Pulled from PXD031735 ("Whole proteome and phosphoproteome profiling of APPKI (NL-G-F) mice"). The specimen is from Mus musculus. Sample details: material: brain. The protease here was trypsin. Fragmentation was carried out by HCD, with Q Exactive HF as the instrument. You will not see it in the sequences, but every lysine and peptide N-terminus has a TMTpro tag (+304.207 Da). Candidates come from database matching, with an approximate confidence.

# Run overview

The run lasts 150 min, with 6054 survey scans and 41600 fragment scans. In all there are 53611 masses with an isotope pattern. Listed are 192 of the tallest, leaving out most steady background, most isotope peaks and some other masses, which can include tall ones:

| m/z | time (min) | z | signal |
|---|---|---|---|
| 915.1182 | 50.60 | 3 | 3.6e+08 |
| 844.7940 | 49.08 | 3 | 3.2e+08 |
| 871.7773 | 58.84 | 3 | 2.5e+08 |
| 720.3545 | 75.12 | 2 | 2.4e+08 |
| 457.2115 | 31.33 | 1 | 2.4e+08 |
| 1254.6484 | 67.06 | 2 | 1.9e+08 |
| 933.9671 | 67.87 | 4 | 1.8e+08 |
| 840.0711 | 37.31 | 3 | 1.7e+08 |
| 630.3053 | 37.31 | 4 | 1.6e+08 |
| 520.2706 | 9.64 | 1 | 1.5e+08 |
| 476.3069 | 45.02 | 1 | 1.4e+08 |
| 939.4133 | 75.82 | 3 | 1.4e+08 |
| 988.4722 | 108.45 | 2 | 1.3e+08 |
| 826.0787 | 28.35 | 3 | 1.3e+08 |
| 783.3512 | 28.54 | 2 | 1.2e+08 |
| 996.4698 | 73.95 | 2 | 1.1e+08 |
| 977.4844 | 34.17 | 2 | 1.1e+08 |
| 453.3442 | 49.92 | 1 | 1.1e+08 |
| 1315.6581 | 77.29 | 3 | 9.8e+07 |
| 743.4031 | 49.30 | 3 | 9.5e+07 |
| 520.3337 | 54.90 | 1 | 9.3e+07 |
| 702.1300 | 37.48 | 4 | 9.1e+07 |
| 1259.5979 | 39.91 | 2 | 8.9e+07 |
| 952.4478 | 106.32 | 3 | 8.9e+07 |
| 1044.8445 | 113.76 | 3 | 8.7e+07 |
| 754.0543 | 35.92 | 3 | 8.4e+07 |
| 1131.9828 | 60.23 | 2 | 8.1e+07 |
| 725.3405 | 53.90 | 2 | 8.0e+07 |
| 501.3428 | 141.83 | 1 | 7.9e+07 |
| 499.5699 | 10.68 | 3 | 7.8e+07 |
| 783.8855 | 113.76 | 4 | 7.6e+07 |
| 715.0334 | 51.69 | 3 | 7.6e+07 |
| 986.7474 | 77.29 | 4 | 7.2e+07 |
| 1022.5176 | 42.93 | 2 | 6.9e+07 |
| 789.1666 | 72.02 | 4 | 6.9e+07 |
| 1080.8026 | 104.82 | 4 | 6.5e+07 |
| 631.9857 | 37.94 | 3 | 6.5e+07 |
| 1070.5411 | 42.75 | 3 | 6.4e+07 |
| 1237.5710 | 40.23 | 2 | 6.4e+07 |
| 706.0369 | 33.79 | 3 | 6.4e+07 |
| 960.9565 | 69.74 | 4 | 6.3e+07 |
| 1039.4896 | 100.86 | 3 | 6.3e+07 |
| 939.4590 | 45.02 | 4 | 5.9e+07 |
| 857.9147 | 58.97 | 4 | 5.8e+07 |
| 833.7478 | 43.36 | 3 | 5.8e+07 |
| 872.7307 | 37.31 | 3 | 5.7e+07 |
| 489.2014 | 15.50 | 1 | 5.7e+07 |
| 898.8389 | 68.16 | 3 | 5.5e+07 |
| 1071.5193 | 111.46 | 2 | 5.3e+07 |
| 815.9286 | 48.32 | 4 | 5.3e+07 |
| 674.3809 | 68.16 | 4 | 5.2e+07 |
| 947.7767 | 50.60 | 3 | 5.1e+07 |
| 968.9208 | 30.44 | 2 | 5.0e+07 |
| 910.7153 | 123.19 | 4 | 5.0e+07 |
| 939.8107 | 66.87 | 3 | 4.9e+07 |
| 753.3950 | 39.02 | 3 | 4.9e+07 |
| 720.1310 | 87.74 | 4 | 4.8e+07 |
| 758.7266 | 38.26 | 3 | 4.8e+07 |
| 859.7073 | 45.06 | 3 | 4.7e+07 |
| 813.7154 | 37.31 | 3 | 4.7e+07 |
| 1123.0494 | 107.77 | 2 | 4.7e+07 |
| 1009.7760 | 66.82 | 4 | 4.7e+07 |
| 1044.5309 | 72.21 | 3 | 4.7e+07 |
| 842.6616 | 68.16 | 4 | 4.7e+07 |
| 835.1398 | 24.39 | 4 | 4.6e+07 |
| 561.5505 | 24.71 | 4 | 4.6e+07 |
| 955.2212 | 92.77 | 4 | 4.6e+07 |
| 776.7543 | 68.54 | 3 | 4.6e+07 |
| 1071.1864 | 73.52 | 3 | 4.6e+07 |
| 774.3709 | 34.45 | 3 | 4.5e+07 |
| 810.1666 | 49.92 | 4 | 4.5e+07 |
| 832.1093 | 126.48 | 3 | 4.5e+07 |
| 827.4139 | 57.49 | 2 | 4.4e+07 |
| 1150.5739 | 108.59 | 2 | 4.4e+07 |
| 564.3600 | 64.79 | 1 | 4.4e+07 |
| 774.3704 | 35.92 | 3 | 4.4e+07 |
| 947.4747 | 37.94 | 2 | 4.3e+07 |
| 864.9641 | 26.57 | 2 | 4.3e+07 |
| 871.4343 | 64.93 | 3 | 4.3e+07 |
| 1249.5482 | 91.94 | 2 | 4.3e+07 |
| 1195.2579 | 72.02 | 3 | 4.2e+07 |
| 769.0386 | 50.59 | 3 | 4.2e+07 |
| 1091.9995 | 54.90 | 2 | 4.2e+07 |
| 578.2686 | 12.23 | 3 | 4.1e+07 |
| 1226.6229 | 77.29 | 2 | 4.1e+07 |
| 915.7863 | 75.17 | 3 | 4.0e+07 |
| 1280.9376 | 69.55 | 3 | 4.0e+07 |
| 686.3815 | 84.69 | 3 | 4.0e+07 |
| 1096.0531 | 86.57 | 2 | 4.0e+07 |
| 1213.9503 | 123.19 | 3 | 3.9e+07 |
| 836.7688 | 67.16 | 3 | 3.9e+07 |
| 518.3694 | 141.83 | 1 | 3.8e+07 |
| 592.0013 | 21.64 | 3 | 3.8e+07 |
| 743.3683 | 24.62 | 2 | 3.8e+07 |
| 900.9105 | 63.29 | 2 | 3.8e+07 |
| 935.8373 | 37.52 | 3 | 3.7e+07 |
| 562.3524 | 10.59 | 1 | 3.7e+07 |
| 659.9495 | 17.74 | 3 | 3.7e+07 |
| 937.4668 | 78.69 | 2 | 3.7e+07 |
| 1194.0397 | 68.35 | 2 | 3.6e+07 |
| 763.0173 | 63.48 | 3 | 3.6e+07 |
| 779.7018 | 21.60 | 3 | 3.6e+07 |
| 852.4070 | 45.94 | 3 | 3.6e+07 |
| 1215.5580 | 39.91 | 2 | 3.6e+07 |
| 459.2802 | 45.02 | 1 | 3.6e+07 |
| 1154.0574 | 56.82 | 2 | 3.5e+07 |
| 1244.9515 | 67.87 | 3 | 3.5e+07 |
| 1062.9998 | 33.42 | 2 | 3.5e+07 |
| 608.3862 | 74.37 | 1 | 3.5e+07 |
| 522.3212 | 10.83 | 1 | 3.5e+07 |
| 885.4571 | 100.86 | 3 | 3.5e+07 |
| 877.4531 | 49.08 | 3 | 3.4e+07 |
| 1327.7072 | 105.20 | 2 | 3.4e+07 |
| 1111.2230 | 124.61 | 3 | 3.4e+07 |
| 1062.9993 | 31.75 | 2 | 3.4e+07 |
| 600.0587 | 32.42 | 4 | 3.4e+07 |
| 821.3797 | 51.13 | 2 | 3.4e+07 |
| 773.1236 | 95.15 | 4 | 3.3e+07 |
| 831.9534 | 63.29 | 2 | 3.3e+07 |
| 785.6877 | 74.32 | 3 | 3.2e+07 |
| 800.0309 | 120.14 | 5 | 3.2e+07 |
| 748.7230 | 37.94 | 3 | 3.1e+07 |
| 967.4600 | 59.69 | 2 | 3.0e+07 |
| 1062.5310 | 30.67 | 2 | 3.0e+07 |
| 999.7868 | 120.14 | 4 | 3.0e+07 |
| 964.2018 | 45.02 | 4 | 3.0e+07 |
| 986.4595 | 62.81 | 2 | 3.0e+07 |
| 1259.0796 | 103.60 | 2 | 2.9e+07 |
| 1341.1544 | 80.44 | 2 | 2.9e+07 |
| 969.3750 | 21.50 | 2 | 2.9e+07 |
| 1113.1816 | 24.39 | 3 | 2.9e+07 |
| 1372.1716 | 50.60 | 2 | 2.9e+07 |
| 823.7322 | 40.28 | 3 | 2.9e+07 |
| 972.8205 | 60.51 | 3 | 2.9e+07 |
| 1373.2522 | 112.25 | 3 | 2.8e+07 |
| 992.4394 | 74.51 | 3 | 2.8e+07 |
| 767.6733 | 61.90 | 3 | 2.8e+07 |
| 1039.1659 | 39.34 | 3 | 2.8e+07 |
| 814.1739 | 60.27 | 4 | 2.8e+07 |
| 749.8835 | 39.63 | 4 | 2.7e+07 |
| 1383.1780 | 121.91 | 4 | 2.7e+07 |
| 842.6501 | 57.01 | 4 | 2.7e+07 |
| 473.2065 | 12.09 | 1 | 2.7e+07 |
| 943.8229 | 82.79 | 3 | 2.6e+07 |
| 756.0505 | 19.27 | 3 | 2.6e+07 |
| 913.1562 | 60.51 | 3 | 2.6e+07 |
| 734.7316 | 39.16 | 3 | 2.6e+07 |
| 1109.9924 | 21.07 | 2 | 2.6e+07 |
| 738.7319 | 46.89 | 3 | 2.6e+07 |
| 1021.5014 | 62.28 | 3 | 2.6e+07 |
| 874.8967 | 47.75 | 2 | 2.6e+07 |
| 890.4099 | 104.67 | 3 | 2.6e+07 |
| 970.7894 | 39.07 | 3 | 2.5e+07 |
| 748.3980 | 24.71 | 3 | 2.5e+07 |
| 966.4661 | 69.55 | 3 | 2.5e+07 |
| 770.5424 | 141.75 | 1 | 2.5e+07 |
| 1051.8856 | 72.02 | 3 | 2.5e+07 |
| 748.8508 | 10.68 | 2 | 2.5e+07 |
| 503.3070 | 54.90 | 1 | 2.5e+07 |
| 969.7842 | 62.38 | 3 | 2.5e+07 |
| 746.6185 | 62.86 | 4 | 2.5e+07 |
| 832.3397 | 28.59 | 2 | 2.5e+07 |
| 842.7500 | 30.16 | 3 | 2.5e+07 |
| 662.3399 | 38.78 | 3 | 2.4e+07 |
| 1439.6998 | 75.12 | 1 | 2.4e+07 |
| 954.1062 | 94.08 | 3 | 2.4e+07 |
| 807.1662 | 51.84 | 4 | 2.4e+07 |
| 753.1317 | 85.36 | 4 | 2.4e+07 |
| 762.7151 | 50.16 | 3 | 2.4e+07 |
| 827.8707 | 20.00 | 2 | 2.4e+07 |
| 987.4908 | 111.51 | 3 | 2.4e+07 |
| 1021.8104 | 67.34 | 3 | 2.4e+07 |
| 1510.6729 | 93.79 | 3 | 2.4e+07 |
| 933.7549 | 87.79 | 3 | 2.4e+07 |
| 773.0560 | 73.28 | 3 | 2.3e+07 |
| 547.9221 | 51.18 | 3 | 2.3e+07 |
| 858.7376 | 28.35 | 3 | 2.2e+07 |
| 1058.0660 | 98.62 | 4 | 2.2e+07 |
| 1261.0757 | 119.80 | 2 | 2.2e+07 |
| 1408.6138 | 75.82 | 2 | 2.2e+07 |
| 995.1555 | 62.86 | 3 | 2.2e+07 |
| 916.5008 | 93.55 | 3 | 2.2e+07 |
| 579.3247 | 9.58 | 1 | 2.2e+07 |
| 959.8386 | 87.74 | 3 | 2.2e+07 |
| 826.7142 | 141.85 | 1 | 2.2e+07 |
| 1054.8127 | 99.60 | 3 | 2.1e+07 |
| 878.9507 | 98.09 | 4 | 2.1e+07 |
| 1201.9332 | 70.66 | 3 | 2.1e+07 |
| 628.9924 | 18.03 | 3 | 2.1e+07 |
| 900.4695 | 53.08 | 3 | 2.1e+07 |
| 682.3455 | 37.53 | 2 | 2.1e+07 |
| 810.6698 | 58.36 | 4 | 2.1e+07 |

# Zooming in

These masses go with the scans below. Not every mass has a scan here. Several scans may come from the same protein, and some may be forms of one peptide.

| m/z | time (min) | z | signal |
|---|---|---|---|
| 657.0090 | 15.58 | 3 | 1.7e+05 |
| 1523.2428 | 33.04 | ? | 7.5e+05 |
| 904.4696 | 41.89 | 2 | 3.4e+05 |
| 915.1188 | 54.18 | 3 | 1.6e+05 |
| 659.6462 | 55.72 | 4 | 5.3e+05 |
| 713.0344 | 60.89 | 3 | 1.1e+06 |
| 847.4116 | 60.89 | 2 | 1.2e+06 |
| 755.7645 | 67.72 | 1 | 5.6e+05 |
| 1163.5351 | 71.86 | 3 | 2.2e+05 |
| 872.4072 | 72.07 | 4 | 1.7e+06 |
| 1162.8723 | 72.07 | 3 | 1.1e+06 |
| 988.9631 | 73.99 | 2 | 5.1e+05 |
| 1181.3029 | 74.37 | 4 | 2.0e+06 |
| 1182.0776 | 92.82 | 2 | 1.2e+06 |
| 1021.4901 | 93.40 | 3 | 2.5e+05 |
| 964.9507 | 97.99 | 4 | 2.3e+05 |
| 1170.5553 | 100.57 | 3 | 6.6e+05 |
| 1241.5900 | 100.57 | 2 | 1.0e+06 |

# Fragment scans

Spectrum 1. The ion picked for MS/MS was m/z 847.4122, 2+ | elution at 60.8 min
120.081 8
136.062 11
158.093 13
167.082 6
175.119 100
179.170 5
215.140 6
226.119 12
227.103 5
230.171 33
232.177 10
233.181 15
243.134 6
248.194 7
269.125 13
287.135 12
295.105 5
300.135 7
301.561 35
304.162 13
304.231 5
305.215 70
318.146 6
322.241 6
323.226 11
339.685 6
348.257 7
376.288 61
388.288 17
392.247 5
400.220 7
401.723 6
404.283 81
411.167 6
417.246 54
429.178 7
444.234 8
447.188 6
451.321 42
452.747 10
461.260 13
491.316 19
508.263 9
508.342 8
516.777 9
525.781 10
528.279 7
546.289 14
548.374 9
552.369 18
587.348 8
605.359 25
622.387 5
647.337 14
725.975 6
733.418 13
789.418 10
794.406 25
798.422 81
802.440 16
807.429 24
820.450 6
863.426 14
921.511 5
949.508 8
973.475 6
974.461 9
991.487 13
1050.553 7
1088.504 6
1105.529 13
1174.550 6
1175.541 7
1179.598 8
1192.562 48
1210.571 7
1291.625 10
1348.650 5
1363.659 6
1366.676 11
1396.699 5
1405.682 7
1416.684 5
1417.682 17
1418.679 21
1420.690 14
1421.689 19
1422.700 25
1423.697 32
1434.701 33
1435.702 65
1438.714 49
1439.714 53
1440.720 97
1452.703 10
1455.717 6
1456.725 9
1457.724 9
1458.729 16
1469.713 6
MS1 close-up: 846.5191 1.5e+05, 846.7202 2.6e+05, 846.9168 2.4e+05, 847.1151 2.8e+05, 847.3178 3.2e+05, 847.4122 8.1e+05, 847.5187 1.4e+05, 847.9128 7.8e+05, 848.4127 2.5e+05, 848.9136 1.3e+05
Labelled peaks: immonium F at 120.081 | y1-NH3 at 158.093 | y1 at 175.119 | y2-NH3 at 287.135 | y2 at 304.162 | whole tag at 305.215 | a1 at 376.288 | y3-NH3 at 400.220 | b1 at 404.283 | y3 at 417.246 | b2 at 491.316 | y4-H2O at 528.279 | y4 at 546.289 | b3-H2O at 587.348 | b3 at 605.359 | y5 at 647.337 | b4 at 733.418 | y6 at 794.406 | parent-H3PO4^2 at 798.422 | b5-H3PO4 at 802.440 | y7-H3PO4 at 863.426 | b6-H3PO4 at 949.508 | y8-H3PO4 at 991.487 | b7-H3PO4 at 1050.553 | y9-H3PO4 at 1105.529 | b8-H3PO4 at 1179.598 | y10-H3PO4 at 1192.562
Possible sequences:
#1 VSNQS(+79.97)FTEIER (0.99)
Source protein: ADP-ribosylation factor GTPase-activating protein 2 (Arfgap2, Q99K28)

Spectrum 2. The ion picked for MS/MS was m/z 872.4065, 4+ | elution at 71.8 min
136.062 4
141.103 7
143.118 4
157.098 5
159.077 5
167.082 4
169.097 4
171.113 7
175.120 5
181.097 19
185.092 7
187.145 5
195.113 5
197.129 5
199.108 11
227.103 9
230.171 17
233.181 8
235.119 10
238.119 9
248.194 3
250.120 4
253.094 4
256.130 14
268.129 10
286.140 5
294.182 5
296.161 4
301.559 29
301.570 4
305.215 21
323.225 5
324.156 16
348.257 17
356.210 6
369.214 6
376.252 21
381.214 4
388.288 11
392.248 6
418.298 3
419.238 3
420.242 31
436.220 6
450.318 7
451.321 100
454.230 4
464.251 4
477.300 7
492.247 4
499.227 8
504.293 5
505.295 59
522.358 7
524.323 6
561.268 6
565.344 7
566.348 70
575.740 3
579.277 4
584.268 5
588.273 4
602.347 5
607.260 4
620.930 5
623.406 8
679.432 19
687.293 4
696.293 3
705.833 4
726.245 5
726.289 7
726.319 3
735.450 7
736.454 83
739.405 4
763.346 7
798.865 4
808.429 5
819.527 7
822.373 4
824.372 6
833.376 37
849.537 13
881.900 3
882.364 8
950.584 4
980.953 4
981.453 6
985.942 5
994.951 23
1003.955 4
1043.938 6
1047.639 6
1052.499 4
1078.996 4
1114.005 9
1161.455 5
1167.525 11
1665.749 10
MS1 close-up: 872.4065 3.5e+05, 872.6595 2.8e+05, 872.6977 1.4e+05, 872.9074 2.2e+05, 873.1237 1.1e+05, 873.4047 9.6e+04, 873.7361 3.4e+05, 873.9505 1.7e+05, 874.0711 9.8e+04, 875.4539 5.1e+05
Labelled peaks: internal PA-CO at 141.103 | internal IG-CO at 143.118 | internal SP-CO at 157.098 | internal AS at 159.077 | internal SP-H2O at 167.082 | internal PA at 169.097 | internal IG at 171.113 | internal PT-H2O at 181.097 | internal SP at 185.092 | internal PP at 195.113 | internal PT at 199.108 | internal EP at 227.103 | internal PH at 235.119 | internal PAS-H2O at 238.119 | internal PAS at 256.130 | internal SPT-H2O at 268.129 | internal SPT at 286.140 | whole tag at 305.215 | internal PPE at 324.156 | a1 at 348.257 | internal PTIG at 369.214 | b1 at 376.252 | y1 at 451.321 | internal PASPT at 454.230 | a2 at 477.300 | internal PPEPA at 492.247 | b2 at 505.295 | y7^2 at 524.323 | y2 at 566.348 | b7^2 at 575.740 | internal PPEPAS at 579.277 | b8-H3PO4^2 at 584.268 | b3 at 602.347 | y3 at 679.432 | b10-H3PO4^2 at 705.833 | y4 at 736.454 | b4 at 739.405 | b11-H3PO4^2 at 763.346 | b12-H3PO4^2 at 798.865 | b5-H3PO4 at 808.429 | y5 at 849.537 | b13-H3PO4^2 at 882.364 | y6 at 950.584 | b16-H3PO4^2 at 1043.938 | y7 at 1047.639 | b7-H3PO4 at 1052.499 | b8-H3PO4 at 1167.525
Possible sequences:
#1 AEPHS(+79.97)EDDSRDAS(+79.97)PPEPASPTIGLDK (0.98)
Source protein: Sterile alpha motif domain-containing protein 14 (Samd14, Q8K070)

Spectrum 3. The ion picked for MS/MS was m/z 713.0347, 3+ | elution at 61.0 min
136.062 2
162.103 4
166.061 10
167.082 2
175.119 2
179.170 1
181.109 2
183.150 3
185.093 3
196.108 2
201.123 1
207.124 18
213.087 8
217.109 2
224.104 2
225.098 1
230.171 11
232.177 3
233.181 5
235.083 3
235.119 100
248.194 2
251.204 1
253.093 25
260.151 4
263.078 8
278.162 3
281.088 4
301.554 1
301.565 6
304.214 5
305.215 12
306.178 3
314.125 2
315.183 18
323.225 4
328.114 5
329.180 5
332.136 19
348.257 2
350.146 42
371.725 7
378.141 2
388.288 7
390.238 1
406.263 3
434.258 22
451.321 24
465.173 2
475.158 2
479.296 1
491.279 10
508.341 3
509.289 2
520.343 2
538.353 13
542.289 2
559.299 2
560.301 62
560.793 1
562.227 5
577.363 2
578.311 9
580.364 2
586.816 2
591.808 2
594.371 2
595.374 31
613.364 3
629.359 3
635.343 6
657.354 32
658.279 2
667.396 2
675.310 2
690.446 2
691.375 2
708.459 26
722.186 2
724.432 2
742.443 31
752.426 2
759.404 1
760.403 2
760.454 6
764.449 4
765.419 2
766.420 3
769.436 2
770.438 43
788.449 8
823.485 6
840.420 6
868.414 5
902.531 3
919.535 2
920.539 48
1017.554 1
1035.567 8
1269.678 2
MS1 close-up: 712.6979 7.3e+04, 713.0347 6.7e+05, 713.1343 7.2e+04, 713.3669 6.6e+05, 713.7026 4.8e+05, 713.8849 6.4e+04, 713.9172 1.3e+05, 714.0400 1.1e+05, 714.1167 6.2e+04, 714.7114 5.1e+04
Labelled peaks: internal DP-CO at 185.093 | internal PH-CO at 207.124 | internal DP at 213.087 | internal HD-CO at 225.098 | internal PH at 235.119 | internal HD at 253.093 | whole tag at 305.215 | internal DPD at 328.114 | internal PHD at 350.146 | internal S(+79.97)PI at 378.141 | a1 at 406.263 | b1 at 434.258 | y1 at 451.321 | internal HDPD at 465.173 | b2 at 491.279 | y2-H2O at 520.343 | y2 at 538.353 | b3-H3PO4 at 560.301 | internal PHDPD at 562.227 | y3-H2O at 577.363 | y8^2 at 586.816 | y3 at 595.374 | y9^2 at 635.343 | b4-H3PO4 at 657.354 | b3 at 658.279 | internal PHDPDL at 675.310 | y4-H2O at 690.446 | y4 at 708.459 | b5-H3PO4 at 770.438 | y5 at 823.485 | a5 at 840.420 | b5 at 868.414 | y6-H2O at 902.531 | y6 at 920.539 | y7-H2O at 1017.554 | y7 at 1035.567 | y9 at 1269.678
Possible sequences:
#1 EGS(+79.97)PIPHDPDLGSK (0.99)
Source protein: Forkhead box protein K1 (Foxk1, P42128)

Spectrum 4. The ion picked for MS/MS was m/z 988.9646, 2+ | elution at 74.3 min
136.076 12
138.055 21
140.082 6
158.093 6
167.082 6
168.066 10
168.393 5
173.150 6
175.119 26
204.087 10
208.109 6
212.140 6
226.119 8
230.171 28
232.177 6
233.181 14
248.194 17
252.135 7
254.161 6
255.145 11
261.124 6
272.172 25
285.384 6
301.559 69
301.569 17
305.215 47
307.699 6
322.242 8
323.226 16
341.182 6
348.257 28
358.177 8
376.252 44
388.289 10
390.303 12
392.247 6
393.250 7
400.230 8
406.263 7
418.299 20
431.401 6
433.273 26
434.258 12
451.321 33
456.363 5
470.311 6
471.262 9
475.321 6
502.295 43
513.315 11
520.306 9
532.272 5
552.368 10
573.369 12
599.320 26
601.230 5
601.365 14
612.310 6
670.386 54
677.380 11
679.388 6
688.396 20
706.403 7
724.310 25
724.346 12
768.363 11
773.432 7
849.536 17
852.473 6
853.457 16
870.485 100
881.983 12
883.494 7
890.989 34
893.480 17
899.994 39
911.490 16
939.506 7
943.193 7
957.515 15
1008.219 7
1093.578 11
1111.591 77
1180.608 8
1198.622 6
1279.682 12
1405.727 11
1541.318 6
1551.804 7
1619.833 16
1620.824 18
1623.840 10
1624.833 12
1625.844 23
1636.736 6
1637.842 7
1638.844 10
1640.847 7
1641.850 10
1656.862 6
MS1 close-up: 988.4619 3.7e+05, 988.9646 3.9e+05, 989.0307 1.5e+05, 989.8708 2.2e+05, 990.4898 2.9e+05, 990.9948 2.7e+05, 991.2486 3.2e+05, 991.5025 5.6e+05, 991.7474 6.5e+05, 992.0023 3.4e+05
Labelled peaks: immonium Y at 136.076 | y1-NH3 at 158.093 | y1 at 175.119 | y2-H2O at 254.161 | y2-NH3 at 255.145 | y2 at 272.172 | whole tag at 305.215 | a1 at 348.257 | internal PPY at 358.177 | b1 at 376.252 | y3 at 400.230 | b2 at 433.273 | internal PPYL at 471.262 | b3-H3PO4 at 502.295 | y4 at 513.315 | internal PPYLQ at 599.320 | b4-H3PO4 at 601.365 | b5-H3PO4 at 768.363 | y6 at 773.432 | y7-NH3 at 853.457 | y7 at 870.485 | y8-H2O at 939.506 | y8 at 957.515 | y10-H2O at 1093.578 | y10 at 1111.591 | y11-H3PO4 at 1180.608 | y12-H3PO4 at 1279.682
Possible sequences:
#1 AGS(+79.97)VS(+79.97)PGSPPYLQPR (0.90)
#2 AGS(+79.97)VSPGS(+79.97)PPYLQPR (0.10)
Too few site-determining ions to place the modification firmly.
Source protein: Tensin-2 (Tns2, Q8CGB6)

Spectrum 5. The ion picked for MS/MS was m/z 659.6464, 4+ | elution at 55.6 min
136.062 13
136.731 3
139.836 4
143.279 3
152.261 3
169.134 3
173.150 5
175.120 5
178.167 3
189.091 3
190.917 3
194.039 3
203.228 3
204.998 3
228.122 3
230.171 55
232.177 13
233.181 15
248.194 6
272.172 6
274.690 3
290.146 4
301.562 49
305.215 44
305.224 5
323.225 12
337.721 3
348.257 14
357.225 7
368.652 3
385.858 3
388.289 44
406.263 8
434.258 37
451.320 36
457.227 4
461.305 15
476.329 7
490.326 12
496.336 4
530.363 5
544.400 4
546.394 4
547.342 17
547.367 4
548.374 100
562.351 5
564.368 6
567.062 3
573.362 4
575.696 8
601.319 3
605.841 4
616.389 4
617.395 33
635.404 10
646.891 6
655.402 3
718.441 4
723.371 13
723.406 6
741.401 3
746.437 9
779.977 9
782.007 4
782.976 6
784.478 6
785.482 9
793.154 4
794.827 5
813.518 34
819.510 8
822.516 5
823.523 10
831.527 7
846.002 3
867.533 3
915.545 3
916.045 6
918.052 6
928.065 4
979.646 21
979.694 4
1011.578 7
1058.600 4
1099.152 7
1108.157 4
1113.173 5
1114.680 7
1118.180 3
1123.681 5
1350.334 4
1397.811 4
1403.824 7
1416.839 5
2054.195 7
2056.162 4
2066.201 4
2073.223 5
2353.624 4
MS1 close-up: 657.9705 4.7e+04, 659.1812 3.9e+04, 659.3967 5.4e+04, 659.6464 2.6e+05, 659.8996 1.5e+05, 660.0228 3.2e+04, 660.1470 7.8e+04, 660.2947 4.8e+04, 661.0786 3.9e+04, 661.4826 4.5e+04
Labelled peaks: y2^2 at 274.690 | whole tag at 305.215 | a1 at 406.263 | b1 at 434.258 | y1 at 451.320 | b3^2 at 490.326 | y2-H2O at 530.363 | b2 at 547.342 | y2 at 548.374 | b5-H3PO4^2 at 573.362 | y3-H2O at 617.395 | y3 at 635.404 | y9-H3PO4^2 at 779.977 | y5-H2O at 813.518 | y5 at 831.527 | b3 at 979.646
Possible sequences:
#1 EIKPS(+79.97)EKPVSPK (0.70)
#2 EIKPSEKPVS(+79.97)PK (0.30)
Too few site-determining ions to place the modification firmly.
Source protein: Rho guanine nucleotide exchange factor 7 (Arhgef7, Q9ES28)

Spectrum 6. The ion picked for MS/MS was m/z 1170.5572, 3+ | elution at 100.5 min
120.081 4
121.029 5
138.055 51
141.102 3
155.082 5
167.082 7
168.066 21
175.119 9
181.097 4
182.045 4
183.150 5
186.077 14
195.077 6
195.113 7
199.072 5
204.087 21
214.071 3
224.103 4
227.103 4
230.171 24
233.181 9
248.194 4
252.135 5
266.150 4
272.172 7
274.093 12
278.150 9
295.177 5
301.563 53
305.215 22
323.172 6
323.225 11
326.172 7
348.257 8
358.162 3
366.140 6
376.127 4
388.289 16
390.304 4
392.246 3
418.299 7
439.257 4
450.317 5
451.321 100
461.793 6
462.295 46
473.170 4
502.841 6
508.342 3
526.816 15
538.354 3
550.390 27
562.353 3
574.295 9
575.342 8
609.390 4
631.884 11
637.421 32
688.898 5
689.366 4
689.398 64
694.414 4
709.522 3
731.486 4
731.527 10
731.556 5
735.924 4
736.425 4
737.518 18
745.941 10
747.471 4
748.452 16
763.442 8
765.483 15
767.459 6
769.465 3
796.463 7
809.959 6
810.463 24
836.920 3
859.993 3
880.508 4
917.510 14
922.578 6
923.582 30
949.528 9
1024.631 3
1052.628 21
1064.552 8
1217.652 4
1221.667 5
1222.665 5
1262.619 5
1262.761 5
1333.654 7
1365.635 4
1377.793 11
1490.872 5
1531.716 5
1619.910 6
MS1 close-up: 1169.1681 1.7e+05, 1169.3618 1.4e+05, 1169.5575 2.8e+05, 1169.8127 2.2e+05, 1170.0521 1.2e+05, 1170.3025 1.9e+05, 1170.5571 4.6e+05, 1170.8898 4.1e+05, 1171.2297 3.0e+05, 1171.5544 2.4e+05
Labelled peaks: internal EP at 227.103 | whole tag at 305.215 | internal PLD at 326.172 | internal DLE at 358.162 | internal PLDL at 439.257 | y1 at 451.321 | b3^2 at 462.295 | b4^2 at 526.816 | y2 at 550.390 | b5^2 at 575.342 | b6^2 at 631.884 | y3 at 637.421 | b7^2 at 689.398 | a1 at 709.522 | b1 at 737.518 | b8^2 at 745.941 | y4-H2O at 747.471 | y4-NH3 at 748.452 | y4 at 765.483 | b9^2 at 810.463 | b10^2 at 859.993 | y5 at 880.508 | b11^2 at 917.510 | b3 at 923.582 | y6-H3PO4 at 949.528 | a4 at 1024.631 | b4 at 1052.628 | y7-H3PO4 at 1064.552 | b6 at 1262.761 | b7 at 1377.793 | b8 at 1490.872 | b9 at 1619.910
Possible sequences:
#1 KADEPLDLEVDM(+15.99)AS(+79.97)EDS(+79.97)DQSVK (0.99)
Source protein: Nuclear protein MDM1 (Mdm1, Q9D067)

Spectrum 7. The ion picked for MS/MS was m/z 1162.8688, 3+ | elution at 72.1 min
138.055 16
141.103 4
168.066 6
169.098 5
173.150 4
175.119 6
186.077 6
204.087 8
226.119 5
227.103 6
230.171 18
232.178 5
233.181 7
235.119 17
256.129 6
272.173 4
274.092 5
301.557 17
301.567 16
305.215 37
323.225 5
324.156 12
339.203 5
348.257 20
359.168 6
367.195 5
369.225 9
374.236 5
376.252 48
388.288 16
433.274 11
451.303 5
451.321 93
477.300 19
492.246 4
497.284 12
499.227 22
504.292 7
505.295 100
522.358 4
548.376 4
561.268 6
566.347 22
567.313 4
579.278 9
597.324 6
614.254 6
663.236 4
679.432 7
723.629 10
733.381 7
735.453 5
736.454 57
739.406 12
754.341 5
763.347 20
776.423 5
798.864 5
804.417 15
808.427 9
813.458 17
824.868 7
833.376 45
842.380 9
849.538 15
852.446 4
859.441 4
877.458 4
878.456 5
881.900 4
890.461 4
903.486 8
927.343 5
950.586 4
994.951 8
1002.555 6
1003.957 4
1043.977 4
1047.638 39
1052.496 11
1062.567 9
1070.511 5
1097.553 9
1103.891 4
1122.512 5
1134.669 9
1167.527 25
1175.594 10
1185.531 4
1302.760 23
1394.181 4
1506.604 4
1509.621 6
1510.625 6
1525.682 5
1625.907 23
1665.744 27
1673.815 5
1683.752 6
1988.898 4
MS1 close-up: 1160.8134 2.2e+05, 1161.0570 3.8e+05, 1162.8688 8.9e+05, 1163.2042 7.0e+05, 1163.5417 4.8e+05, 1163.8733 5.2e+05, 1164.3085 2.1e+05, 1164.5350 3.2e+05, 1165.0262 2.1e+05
The same neutral mass as scan 2, in a different charge state and at about the same time. The peaks in common include scan 2's b4, y1, y2, y3, y4, y5, y6 and y7.
Labelled peaks: internal PA-CO at 141.103 | internal PA at 169.098 | internal EP at 227.103 | internal PH at 235.119 | internal PAS at 256.129 | whole tag at 305.215 | internal PPE at 324.156 | a1 at 348.257 | internal DSR at 359.168 | b1 at 376.252 | y1 at 451.321 | a2 at 477.300 | internal PPEPA at 492.246 | b2 at 505.295 | y2 at 566.347 | internal PASPTI at 567.313 | internal PPEPAS at 579.278 | internal PTIGLD at 597.324 | y3 at 679.432 | y4 at 736.454 | b4 at 739.406 | b11-H3PO4^2 at 763.347 | b12-H3PO4^2 at 798.864 | b5-H3PO4 at 808.427 | y13^2 at 813.458 | y5 at 849.538 | y6 at 950.586 | y7 at 1047.638 | b7-H3PO4 at 1052.496 | y18-H3PO4^2 at 1062.567 | y8 at 1134.669 | b8-H3PO4 at 1167.527 | y10 at 1302.760 | b11-H3PO4 at 1525.682 | y13 at 1625.907
Possible sequences:
#1 AEPHS(+79.97)EDDSRDAS(+79.97)PPEPASPTIGLDK (0.75)
#2 AEPHSEDDS(+79.97)RDAS(+79.97)PPEPASPTIGLDK (0.20)
Too few site-determining ions to place the modification firmly.
Source protein: Sterile alpha motif domain-containing protein 14 (Samd14, Q8K070)

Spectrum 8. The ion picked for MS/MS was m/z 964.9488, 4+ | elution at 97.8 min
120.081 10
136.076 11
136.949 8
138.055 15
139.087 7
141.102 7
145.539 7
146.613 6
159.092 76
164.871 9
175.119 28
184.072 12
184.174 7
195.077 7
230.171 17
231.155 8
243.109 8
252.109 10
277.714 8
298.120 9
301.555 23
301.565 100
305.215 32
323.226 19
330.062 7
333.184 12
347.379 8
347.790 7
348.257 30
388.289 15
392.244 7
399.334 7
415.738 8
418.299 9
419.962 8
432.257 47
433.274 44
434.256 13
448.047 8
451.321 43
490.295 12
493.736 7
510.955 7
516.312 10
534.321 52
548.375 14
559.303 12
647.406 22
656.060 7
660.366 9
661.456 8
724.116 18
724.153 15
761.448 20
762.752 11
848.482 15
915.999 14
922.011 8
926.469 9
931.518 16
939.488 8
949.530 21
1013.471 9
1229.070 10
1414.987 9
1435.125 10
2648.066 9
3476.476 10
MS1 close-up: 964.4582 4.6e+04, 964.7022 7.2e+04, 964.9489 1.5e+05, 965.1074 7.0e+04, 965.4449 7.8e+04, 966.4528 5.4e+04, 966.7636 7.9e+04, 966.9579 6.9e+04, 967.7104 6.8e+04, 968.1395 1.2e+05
Labelled peaks: immonium W at 159.092 | y1 at 175.119 | whole tag at 305.215 | y4 at 432.257 | b1 at 433.274 | b2-H2O at 516.312 | b2 at 534.321 | b3 at 647.406 | y6 at 660.366 | b4 at 761.448 | b5 at 848.482 | b6-H2O at 931.518 | b6 at 949.530
Possible sequences:
#1 QTLNSTWQGTDLM(+15.99)HNHVLADDDQSS(+79.97)LDSLGR selected as M+2 (0.35)
#2 QTLNSTWQGTDLM(+15.99)HNHVLADDDQS(+79.97)SLDSLGR selected as M+2 (0.25)
#3 QTLNSTWQGT(+79.97)DLM(+15.99)HNHVLADDDQSSLDSLGR selected as M+2 (0.15)
#4 QTLNST(+79.97)WQGTDLM(+15.99)HNHVLADDDQSSLDSLGR selected as M+2 (0.05)
#5 another sequence or form (0.20)
Too few site-determining ions to place the modification firmly.
Source protein: Rho guanine nucleotide exchange factor 7 (Arhgef7, Q9ES28)

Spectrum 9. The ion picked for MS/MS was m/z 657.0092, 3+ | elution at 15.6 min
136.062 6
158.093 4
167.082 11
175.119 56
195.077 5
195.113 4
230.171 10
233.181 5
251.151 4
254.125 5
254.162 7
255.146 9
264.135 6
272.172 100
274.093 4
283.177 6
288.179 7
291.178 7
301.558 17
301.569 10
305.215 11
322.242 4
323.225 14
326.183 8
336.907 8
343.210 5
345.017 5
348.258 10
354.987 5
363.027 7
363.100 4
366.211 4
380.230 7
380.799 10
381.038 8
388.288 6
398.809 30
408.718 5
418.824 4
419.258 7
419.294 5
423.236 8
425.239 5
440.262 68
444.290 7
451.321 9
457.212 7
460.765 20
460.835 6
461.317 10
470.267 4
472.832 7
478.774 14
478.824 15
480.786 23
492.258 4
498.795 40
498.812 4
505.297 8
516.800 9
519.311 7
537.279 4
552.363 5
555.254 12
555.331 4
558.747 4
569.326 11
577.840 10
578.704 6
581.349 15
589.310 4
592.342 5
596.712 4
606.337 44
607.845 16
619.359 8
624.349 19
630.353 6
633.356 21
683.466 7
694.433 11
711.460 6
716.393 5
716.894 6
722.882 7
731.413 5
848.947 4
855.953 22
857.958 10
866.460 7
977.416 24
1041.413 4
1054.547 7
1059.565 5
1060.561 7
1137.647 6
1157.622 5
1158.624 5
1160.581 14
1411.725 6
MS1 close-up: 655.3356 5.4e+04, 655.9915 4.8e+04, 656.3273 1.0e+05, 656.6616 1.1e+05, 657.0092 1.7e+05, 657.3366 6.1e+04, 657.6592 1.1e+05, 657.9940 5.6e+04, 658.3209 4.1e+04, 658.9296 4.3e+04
Labelled peaks: y1-NH3 at 158.093 | y1 at 175.119 | y5-H3PO4^2 at 255.146 | b2-NH3^2 at 291.178 | whole tag at 305.215 | y3-NH3 at 326.183 | y3 at 343.210 | y4-NH3 at 423.236 | y4 at 440.262 | b1 at 461.317 | b7^2 at 505.297 | internal PGSGQQ at 555.254 | b8^2 at 569.326 | b2-NH3 at 581.349 | y6-H3PO4 at 606.337 | parent-H3PO4^3 at 624.349 | b9^2 at 633.356 | a3 at 683.466 | b3-NH3 at 694.433 | b3 at 711.460 | b11-H3PO4^2 at 716.393 | b11-H3PO4^2 M+1 at 716.894 | b8 at 1137.647 | y12-H3PO4 at 1160.581
Possible sequences:
#1 RHLPGSGQQPS(+79.97)PPAR (0.99)
Source protein: Tensin-2 (Tns2, Q8CGB6)

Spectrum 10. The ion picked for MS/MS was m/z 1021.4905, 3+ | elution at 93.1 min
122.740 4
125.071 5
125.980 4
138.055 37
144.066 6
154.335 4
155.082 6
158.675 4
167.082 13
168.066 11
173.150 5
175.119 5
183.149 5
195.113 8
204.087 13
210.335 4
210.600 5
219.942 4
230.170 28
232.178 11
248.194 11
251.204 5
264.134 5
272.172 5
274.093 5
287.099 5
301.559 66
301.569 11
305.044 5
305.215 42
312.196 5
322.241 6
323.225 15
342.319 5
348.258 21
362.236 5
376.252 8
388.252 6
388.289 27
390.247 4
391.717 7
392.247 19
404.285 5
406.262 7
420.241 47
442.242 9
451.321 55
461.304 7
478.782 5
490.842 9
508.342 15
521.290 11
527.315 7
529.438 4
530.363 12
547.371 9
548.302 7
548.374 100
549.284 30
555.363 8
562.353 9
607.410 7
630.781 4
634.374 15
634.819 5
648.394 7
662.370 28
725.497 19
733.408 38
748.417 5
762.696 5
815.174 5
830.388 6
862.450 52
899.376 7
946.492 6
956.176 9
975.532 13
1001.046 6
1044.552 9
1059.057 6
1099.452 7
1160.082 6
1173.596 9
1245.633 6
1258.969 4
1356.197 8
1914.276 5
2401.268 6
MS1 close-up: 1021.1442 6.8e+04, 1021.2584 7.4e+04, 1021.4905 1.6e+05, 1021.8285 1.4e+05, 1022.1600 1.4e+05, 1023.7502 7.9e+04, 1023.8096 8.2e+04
Labelled peaks: whole tag at 305.215 | a1 at 392.247 | b1 at 420.241 | y1 at 451.321 | y3^2 at 490.842 | a2 at 521.290 | y2-H2O at 530.363 | y2 at 548.374 | b2 at 549.284 | y4^2 at 555.363 | a3 at 634.374 | y6^2 at 648.394 | b3 at 662.370 | b4 at 733.408 | internal GEEK at 748.417 | b5 at 862.450 | b6 at 975.532 | b7-H3PO4 at 1044.552 | b8-H3PO4 at 1173.596
Possible sequences:
#1 DELAELS(+79.97)EAES(+79.97)EGEEKPK (0.90)
Source protein: Chromodomain-helicase-DNA-binding protein 9 (Chd9, Q8BYH8)

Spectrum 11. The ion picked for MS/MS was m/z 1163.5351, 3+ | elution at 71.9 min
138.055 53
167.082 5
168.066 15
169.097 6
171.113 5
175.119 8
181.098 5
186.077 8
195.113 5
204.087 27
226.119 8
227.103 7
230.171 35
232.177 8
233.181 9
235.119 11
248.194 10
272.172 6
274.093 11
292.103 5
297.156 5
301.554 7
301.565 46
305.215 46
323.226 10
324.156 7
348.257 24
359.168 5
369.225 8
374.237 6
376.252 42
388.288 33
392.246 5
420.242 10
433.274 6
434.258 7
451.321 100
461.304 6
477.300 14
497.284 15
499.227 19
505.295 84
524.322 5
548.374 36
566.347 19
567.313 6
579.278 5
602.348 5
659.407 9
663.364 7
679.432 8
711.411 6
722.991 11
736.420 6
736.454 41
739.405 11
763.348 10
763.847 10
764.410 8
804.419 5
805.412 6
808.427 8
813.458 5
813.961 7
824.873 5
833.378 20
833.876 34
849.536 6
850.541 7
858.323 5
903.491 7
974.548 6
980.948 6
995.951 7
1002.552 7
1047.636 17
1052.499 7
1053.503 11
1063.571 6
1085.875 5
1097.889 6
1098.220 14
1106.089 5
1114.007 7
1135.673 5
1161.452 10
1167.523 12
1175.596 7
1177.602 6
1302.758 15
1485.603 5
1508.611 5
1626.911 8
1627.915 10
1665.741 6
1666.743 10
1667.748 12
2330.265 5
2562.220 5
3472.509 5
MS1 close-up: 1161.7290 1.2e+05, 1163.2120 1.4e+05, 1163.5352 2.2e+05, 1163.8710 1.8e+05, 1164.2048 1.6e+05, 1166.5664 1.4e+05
Labelled peaks: whole tag at 305.215 | internal PPE at 324.156 | a1 at 348.257 | internal DSR at 359.168 | b1 at 376.252 | y1 at 451.321 | a2 at 477.300 | b2 at 505.295 | y7^2 at 524.322 | y2 at 566.347 | internal PASPTI at 567.313 | internal PPEPAS at 579.278 | b3 at 602.348 | y3 at 679.432 | a4 at 711.411 | y4 at 736.454 | b4 at 739.405 | b11-H3PO4^2 at 763.348 | b11-H3PO4^2 M+1 at 763.847 | b5-H3PO4 at 808.427 | y13^2 at 813.458 | y13^2 M+1 at 813.961 | y5 at 849.536 | y5 M+1 at 850.541 | y7 at 1047.636 | b7-H3PO4 at 1052.499 | b7-H3PO4 M+1 at 1053.503 | b8-H3PO4 at 1167.523 | y20-H3PO4^2 at 1177.602 | y10 at 1302.758
Possible sequences:
#1 AEPHS(+79.97)EDDSRDAS(+79.97)PPEPASPTIGLDK selected as M+2 (0.95)
Source protein: Sterile alpha motif domain-containing protein 14 (Samd14, Q8K070)

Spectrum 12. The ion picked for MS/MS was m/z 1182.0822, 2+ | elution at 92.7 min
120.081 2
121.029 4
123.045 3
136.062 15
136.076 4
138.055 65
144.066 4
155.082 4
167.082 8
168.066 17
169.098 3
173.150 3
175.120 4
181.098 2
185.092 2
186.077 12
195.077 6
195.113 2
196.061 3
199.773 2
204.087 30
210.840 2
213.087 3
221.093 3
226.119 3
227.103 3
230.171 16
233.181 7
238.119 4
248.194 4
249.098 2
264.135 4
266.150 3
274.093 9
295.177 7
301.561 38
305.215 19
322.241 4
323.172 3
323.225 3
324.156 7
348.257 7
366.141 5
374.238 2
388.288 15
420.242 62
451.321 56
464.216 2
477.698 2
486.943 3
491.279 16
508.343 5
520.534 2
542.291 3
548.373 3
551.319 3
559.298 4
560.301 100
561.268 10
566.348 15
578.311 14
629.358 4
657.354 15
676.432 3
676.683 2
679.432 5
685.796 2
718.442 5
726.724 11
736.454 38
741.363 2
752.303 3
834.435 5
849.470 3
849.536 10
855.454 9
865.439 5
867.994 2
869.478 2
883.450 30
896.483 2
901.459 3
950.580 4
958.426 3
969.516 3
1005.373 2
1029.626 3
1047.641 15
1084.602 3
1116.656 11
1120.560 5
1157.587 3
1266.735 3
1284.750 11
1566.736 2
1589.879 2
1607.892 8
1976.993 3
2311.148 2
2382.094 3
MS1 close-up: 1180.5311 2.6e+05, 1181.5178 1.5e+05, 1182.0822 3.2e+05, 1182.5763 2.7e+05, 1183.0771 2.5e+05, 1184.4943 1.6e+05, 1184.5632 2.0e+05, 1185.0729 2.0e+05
Against scan 2, the neutral mass is about 1123.45 Da lighter. The peaks in common include scan 2's y1, y2, y3, y4, y5, y6 and y7.
Labelled peaks: internal PA at 169.098 | internal PP at 195.113 | internal PE at 227.103 | whole tag at 305.215 | internal PPE at 324.156 | b1 at 420.242 | y1 at 451.321 | b2 at 491.279 | b3-H3PO4 at 560.301 | y2 at 566.348 | b4-H3PO4 at 657.354 | y3 at 679.432 | y4-H2O at 718.442 | y4 at 736.454 | y5 at 849.536 | b6-H3PO4 at 883.450 | y6 at 950.580 | y7-H2O at 1029.626 | y7 at 1047.641 | y8-H3PO4 at 1116.656 | y10-H3PO4 at 1284.750 | y13-H3PO4 at 1607.892
Possible sequences:
#1 DAS(+79.97)PPEPAS(+79.97)PTIGLDK (0.99)
Source protein: Sterile alpha motif domain-containing protein 14 (Samd14, Q8K070)

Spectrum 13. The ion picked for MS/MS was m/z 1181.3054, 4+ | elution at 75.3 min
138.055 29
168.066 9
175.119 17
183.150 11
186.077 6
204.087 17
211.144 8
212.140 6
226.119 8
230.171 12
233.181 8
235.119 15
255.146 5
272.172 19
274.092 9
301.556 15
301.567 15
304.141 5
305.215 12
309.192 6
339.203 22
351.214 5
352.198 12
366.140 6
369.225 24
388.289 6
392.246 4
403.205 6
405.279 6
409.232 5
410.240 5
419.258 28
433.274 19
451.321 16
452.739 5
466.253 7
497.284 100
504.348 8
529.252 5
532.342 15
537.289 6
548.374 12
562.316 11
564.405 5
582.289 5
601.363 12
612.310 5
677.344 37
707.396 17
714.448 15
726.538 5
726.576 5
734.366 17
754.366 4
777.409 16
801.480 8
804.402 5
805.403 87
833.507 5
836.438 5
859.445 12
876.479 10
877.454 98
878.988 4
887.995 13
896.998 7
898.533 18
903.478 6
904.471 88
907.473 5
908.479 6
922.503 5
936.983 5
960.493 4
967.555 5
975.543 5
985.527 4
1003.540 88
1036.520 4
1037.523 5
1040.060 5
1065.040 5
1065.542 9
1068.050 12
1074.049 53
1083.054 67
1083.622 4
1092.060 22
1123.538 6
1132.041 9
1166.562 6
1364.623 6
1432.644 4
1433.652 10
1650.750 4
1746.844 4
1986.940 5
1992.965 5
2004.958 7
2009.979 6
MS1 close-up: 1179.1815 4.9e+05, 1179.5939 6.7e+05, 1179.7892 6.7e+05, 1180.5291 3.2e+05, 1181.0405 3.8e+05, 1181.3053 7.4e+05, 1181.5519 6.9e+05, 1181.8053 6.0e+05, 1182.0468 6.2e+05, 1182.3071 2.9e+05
Labelled peaks: -
Possible sequences: unassigned

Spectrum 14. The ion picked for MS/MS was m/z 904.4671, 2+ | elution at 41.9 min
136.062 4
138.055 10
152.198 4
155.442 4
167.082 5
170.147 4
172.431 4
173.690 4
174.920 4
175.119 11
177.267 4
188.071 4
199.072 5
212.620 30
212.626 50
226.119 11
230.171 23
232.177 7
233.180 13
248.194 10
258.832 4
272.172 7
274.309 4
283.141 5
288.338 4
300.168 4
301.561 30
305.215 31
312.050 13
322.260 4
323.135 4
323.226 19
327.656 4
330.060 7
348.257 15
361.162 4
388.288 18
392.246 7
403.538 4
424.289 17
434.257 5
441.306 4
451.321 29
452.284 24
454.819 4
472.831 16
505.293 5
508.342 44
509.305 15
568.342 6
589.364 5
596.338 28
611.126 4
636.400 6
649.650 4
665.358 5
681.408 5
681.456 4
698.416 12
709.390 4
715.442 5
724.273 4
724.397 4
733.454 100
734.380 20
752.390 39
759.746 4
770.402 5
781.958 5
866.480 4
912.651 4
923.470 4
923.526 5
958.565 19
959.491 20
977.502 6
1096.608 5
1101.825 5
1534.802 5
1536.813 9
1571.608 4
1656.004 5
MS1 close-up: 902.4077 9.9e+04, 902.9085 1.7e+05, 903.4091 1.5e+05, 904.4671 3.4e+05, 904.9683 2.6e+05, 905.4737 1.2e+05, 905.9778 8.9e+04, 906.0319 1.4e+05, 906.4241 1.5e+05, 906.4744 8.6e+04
Labelled peaks: internal PQG at 283.141 | whole tag at 305.215 | a1 at 424.289 | y1 at 451.321 | b1 at 452.284 | y2 at 508.342 | b2 at 509.305 | a3 at 568.342 | b3 at 596.338 | y3 at 636.400 | b4-H2O at 665.358 | y4-H2O at 715.442 | y4 at 733.454 | b5-H3PO4 at 752.390 | y6 at 958.565 | b7-H3PO4 at 977.502
Possible sequences:
#1 FGSSS(+79.97)PQPQGK (0.85)
#2 FGSS(+79.97)SPQPQGK (0.15)
Too few site-determining ions to place the modification firmly.
Source protein: von Willebrand factor A domain-containing protein 5B1 (Vwa5b1, A9Z1V5)

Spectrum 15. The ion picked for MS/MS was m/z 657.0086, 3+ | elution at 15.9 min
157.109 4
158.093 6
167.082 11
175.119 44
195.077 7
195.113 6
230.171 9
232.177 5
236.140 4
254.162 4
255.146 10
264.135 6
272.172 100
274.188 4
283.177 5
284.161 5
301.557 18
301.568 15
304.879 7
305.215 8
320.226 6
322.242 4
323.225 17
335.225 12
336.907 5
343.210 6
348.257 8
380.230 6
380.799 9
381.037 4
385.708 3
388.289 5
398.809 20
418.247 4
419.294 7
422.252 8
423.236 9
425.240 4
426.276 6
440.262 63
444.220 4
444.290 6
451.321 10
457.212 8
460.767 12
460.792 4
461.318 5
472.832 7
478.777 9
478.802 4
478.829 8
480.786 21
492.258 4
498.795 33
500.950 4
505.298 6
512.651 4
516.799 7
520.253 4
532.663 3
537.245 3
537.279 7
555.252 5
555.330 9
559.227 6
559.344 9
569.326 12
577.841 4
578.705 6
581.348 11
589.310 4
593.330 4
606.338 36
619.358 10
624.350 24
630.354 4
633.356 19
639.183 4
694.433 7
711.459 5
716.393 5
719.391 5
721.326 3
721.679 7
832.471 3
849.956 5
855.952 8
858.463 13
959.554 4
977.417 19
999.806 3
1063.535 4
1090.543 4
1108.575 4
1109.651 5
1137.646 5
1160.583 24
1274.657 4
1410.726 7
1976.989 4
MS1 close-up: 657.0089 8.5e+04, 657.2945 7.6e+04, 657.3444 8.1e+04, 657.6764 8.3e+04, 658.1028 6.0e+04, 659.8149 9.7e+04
The same precursor as scan 9 and at about the same time. Recurring here: scan 9's b3, b7^2, b8, b8^2, b9^2, y1, y3 and y4.
Labelled peaks: y1-H2O at 157.109 | y1-NH3 at 158.093 | y1 at 175.119 | y5-H3PO4^2 at 255.146 | whole tag at 305.215 | y3 at 343.210 | y4-H2O at 422.252 | y4-NH3 at 423.236 | y4 at 440.262 | b1 at 461.318 | b7^2 at 505.298 | internal PGSGQQ at 555.252 | b8^2 at 569.326 | b2-NH3 at 581.348 | y6-H3PO4 at 606.338 | parent-H3PO4^3 at 624.350 | b9^2 at 633.356 | b3-NH3 at 694.433 | b3 at 711.459 | b11-H3PO4^2 at 716.393 | y11-H3PO4 at 1063.535 | a8 at 1109.651 | b8 at 1137.646 | y12-H3PO4 at 1160.583 | y14-H3PO4 at 1410.726
Possible sequences:
#1 RHLPGSGQQPS(+79.97)PPAR (0.98)
Source protein: Tensin-2 (Tns2, Q8CGB6)

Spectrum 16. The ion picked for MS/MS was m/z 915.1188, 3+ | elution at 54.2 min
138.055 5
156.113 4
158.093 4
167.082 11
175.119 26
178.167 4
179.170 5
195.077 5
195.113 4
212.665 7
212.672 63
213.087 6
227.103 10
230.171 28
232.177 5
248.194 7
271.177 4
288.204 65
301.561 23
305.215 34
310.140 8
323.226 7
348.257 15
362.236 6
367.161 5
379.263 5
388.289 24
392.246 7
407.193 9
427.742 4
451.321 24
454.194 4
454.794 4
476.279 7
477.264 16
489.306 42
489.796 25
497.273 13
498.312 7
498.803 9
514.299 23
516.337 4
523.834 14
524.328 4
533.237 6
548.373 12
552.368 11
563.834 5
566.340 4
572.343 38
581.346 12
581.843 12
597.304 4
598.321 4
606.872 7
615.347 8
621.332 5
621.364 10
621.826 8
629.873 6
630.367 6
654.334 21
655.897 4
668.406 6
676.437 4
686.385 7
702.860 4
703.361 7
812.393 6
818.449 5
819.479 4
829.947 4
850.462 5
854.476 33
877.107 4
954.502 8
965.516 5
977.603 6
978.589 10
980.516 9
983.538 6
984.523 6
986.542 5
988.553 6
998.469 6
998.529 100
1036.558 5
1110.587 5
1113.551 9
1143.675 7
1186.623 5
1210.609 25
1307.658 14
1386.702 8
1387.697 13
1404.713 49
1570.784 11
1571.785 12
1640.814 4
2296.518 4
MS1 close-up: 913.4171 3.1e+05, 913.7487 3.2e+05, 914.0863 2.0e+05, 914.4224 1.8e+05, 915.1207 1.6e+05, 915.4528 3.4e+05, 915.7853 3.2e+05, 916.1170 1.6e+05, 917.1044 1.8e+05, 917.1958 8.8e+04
Labelled peaks: y1-NH3 at 158.093 | y1 at 175.119 | internal PP at 195.113 | internal PD at 213.087 | internal PE at 227.103 | y2-NH3 at 271.177 | y2 at 288.204 | whole tag at 305.215 | internal PPD at 310.140 | b1 at 362.236 | internal PPDG at 367.161 | internal PPPD at 407.193 | y8^2 at 427.742 | internal PPDGS at 454.194 | b3^2 at 454.794 | b2 at 476.279 | b4-H3PO4^2 at 489.306 | y4-NH3 at 497.273 | y4 at 514.299 | y5-NH3 at 598.321 | y5 at 615.347 | b6-H3PO4^2 at 621.332 | y13^2 at 654.334 | y6 at 686.385 | y14^2 at 702.860 | y14^2 M+1 at 703.361 | y8 at 854.476 | b4-H3PO4 at 977.603 | y10-H2O at 980.516 | y10 at 998.529 | y11 at 1113.551 | y12 at 1210.609 | y13 at 1307.658 | y14-H2O at 1386.702 | y14-NH3 at 1387.697 | y14 at 1404.713 | y16-H3PO4 at 1570.784 | y16-H3PO4 M+1 at 1571.785
Possible sequences:
#1 GNKS(+79.97)PS(+79.97)PPPDGSPAATPEIR (0.99)
Source protein: Myc box-dependent-interacting protein 1 (Bin1, O08539)

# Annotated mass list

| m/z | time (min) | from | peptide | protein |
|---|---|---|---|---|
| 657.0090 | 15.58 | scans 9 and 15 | RHLPGSGQQPS(+79.97)PPAR | Tns2 |
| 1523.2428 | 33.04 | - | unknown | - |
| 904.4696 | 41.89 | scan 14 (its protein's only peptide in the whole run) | FGSSS(+79.97)PQPQGK (site uncertain) | Vwa5b1 (rests on one peptide) |
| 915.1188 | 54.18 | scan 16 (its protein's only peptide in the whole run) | GNKS(+79.97)PS(+79.97)PPPDGSPAATPEIR | Bin1 (rests on one peptide) |
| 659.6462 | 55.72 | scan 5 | EIKPS(+79.97)EKPVSPK (site uncertain) | Arhgef7 |
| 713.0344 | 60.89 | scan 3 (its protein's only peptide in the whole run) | EGS(+79.97)PIPHDPDLGSK | Foxk1 (rests on one peptide) |
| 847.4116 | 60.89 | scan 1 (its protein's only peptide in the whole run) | VSNQS(+79.97)FTEIER | Arfgap2 (rests on one peptide) |
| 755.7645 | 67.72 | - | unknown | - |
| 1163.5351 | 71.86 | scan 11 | AEPHS(+79.97)EDDSRDAS(+79.97)PPEPASPTIGLDK selected as M+2 | Samd14 |
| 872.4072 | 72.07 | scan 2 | AEPHS(+79.97)EDDSRDAS(+79.97)PPEPASPTIGLDK | Samd14 |
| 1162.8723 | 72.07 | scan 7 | AEPHS(+79.97)EDDSRDAS(+79.97)PPEPASPTIGLDK (site uncertain) | Samd14 |
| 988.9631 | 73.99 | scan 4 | AGS(+79.97)VS(+79.97)PGSPPYLQPR (site uncertain) | Tns2 |
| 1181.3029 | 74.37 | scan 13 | unknown | - |
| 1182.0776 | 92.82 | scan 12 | DAS(+79.97)PPEPAS(+79.97)PTIGLDK | Samd14 |
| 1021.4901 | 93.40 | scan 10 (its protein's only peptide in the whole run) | DELAELS(+79.97)EAES(+79.97)EGEEKPK | Chd9 (rests on one peptide) |
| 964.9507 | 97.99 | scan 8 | QTLNSTWQGTDLM(+15.99)HNHVLADDDQSS(+79.97)LDSLGR selected as M+2 (site uncertain) | Arhgef7 |
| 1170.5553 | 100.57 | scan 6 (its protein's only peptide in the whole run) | KADEPLDLEVDM(+15.99)AS(+79.97)EDS(+79.97)DQSVK | Mdm1 (rests on one peptide) |
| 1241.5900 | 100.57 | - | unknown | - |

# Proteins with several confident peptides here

- Scans 2, 7, 11 and 12: 2 peptides of Sterile alpha motif domain-containing protein 14 (Samd14, Q8K070). These scans cover residues 161-186 of its 417 residues.
- Scans 4, 9 and 15: 2 peptides of Tensin-2 (Tns2, Q8CGB6). These scans cover residues 828-842 and 1077-1091 of its 1400 residues.
- Scans 5 and 8: 2 peptides of Rho guanine nucleotide exchange factor 7 (Arhgef7, Q9ES28). These scans cover residues 219-230 and 707-737 of its 862 residues.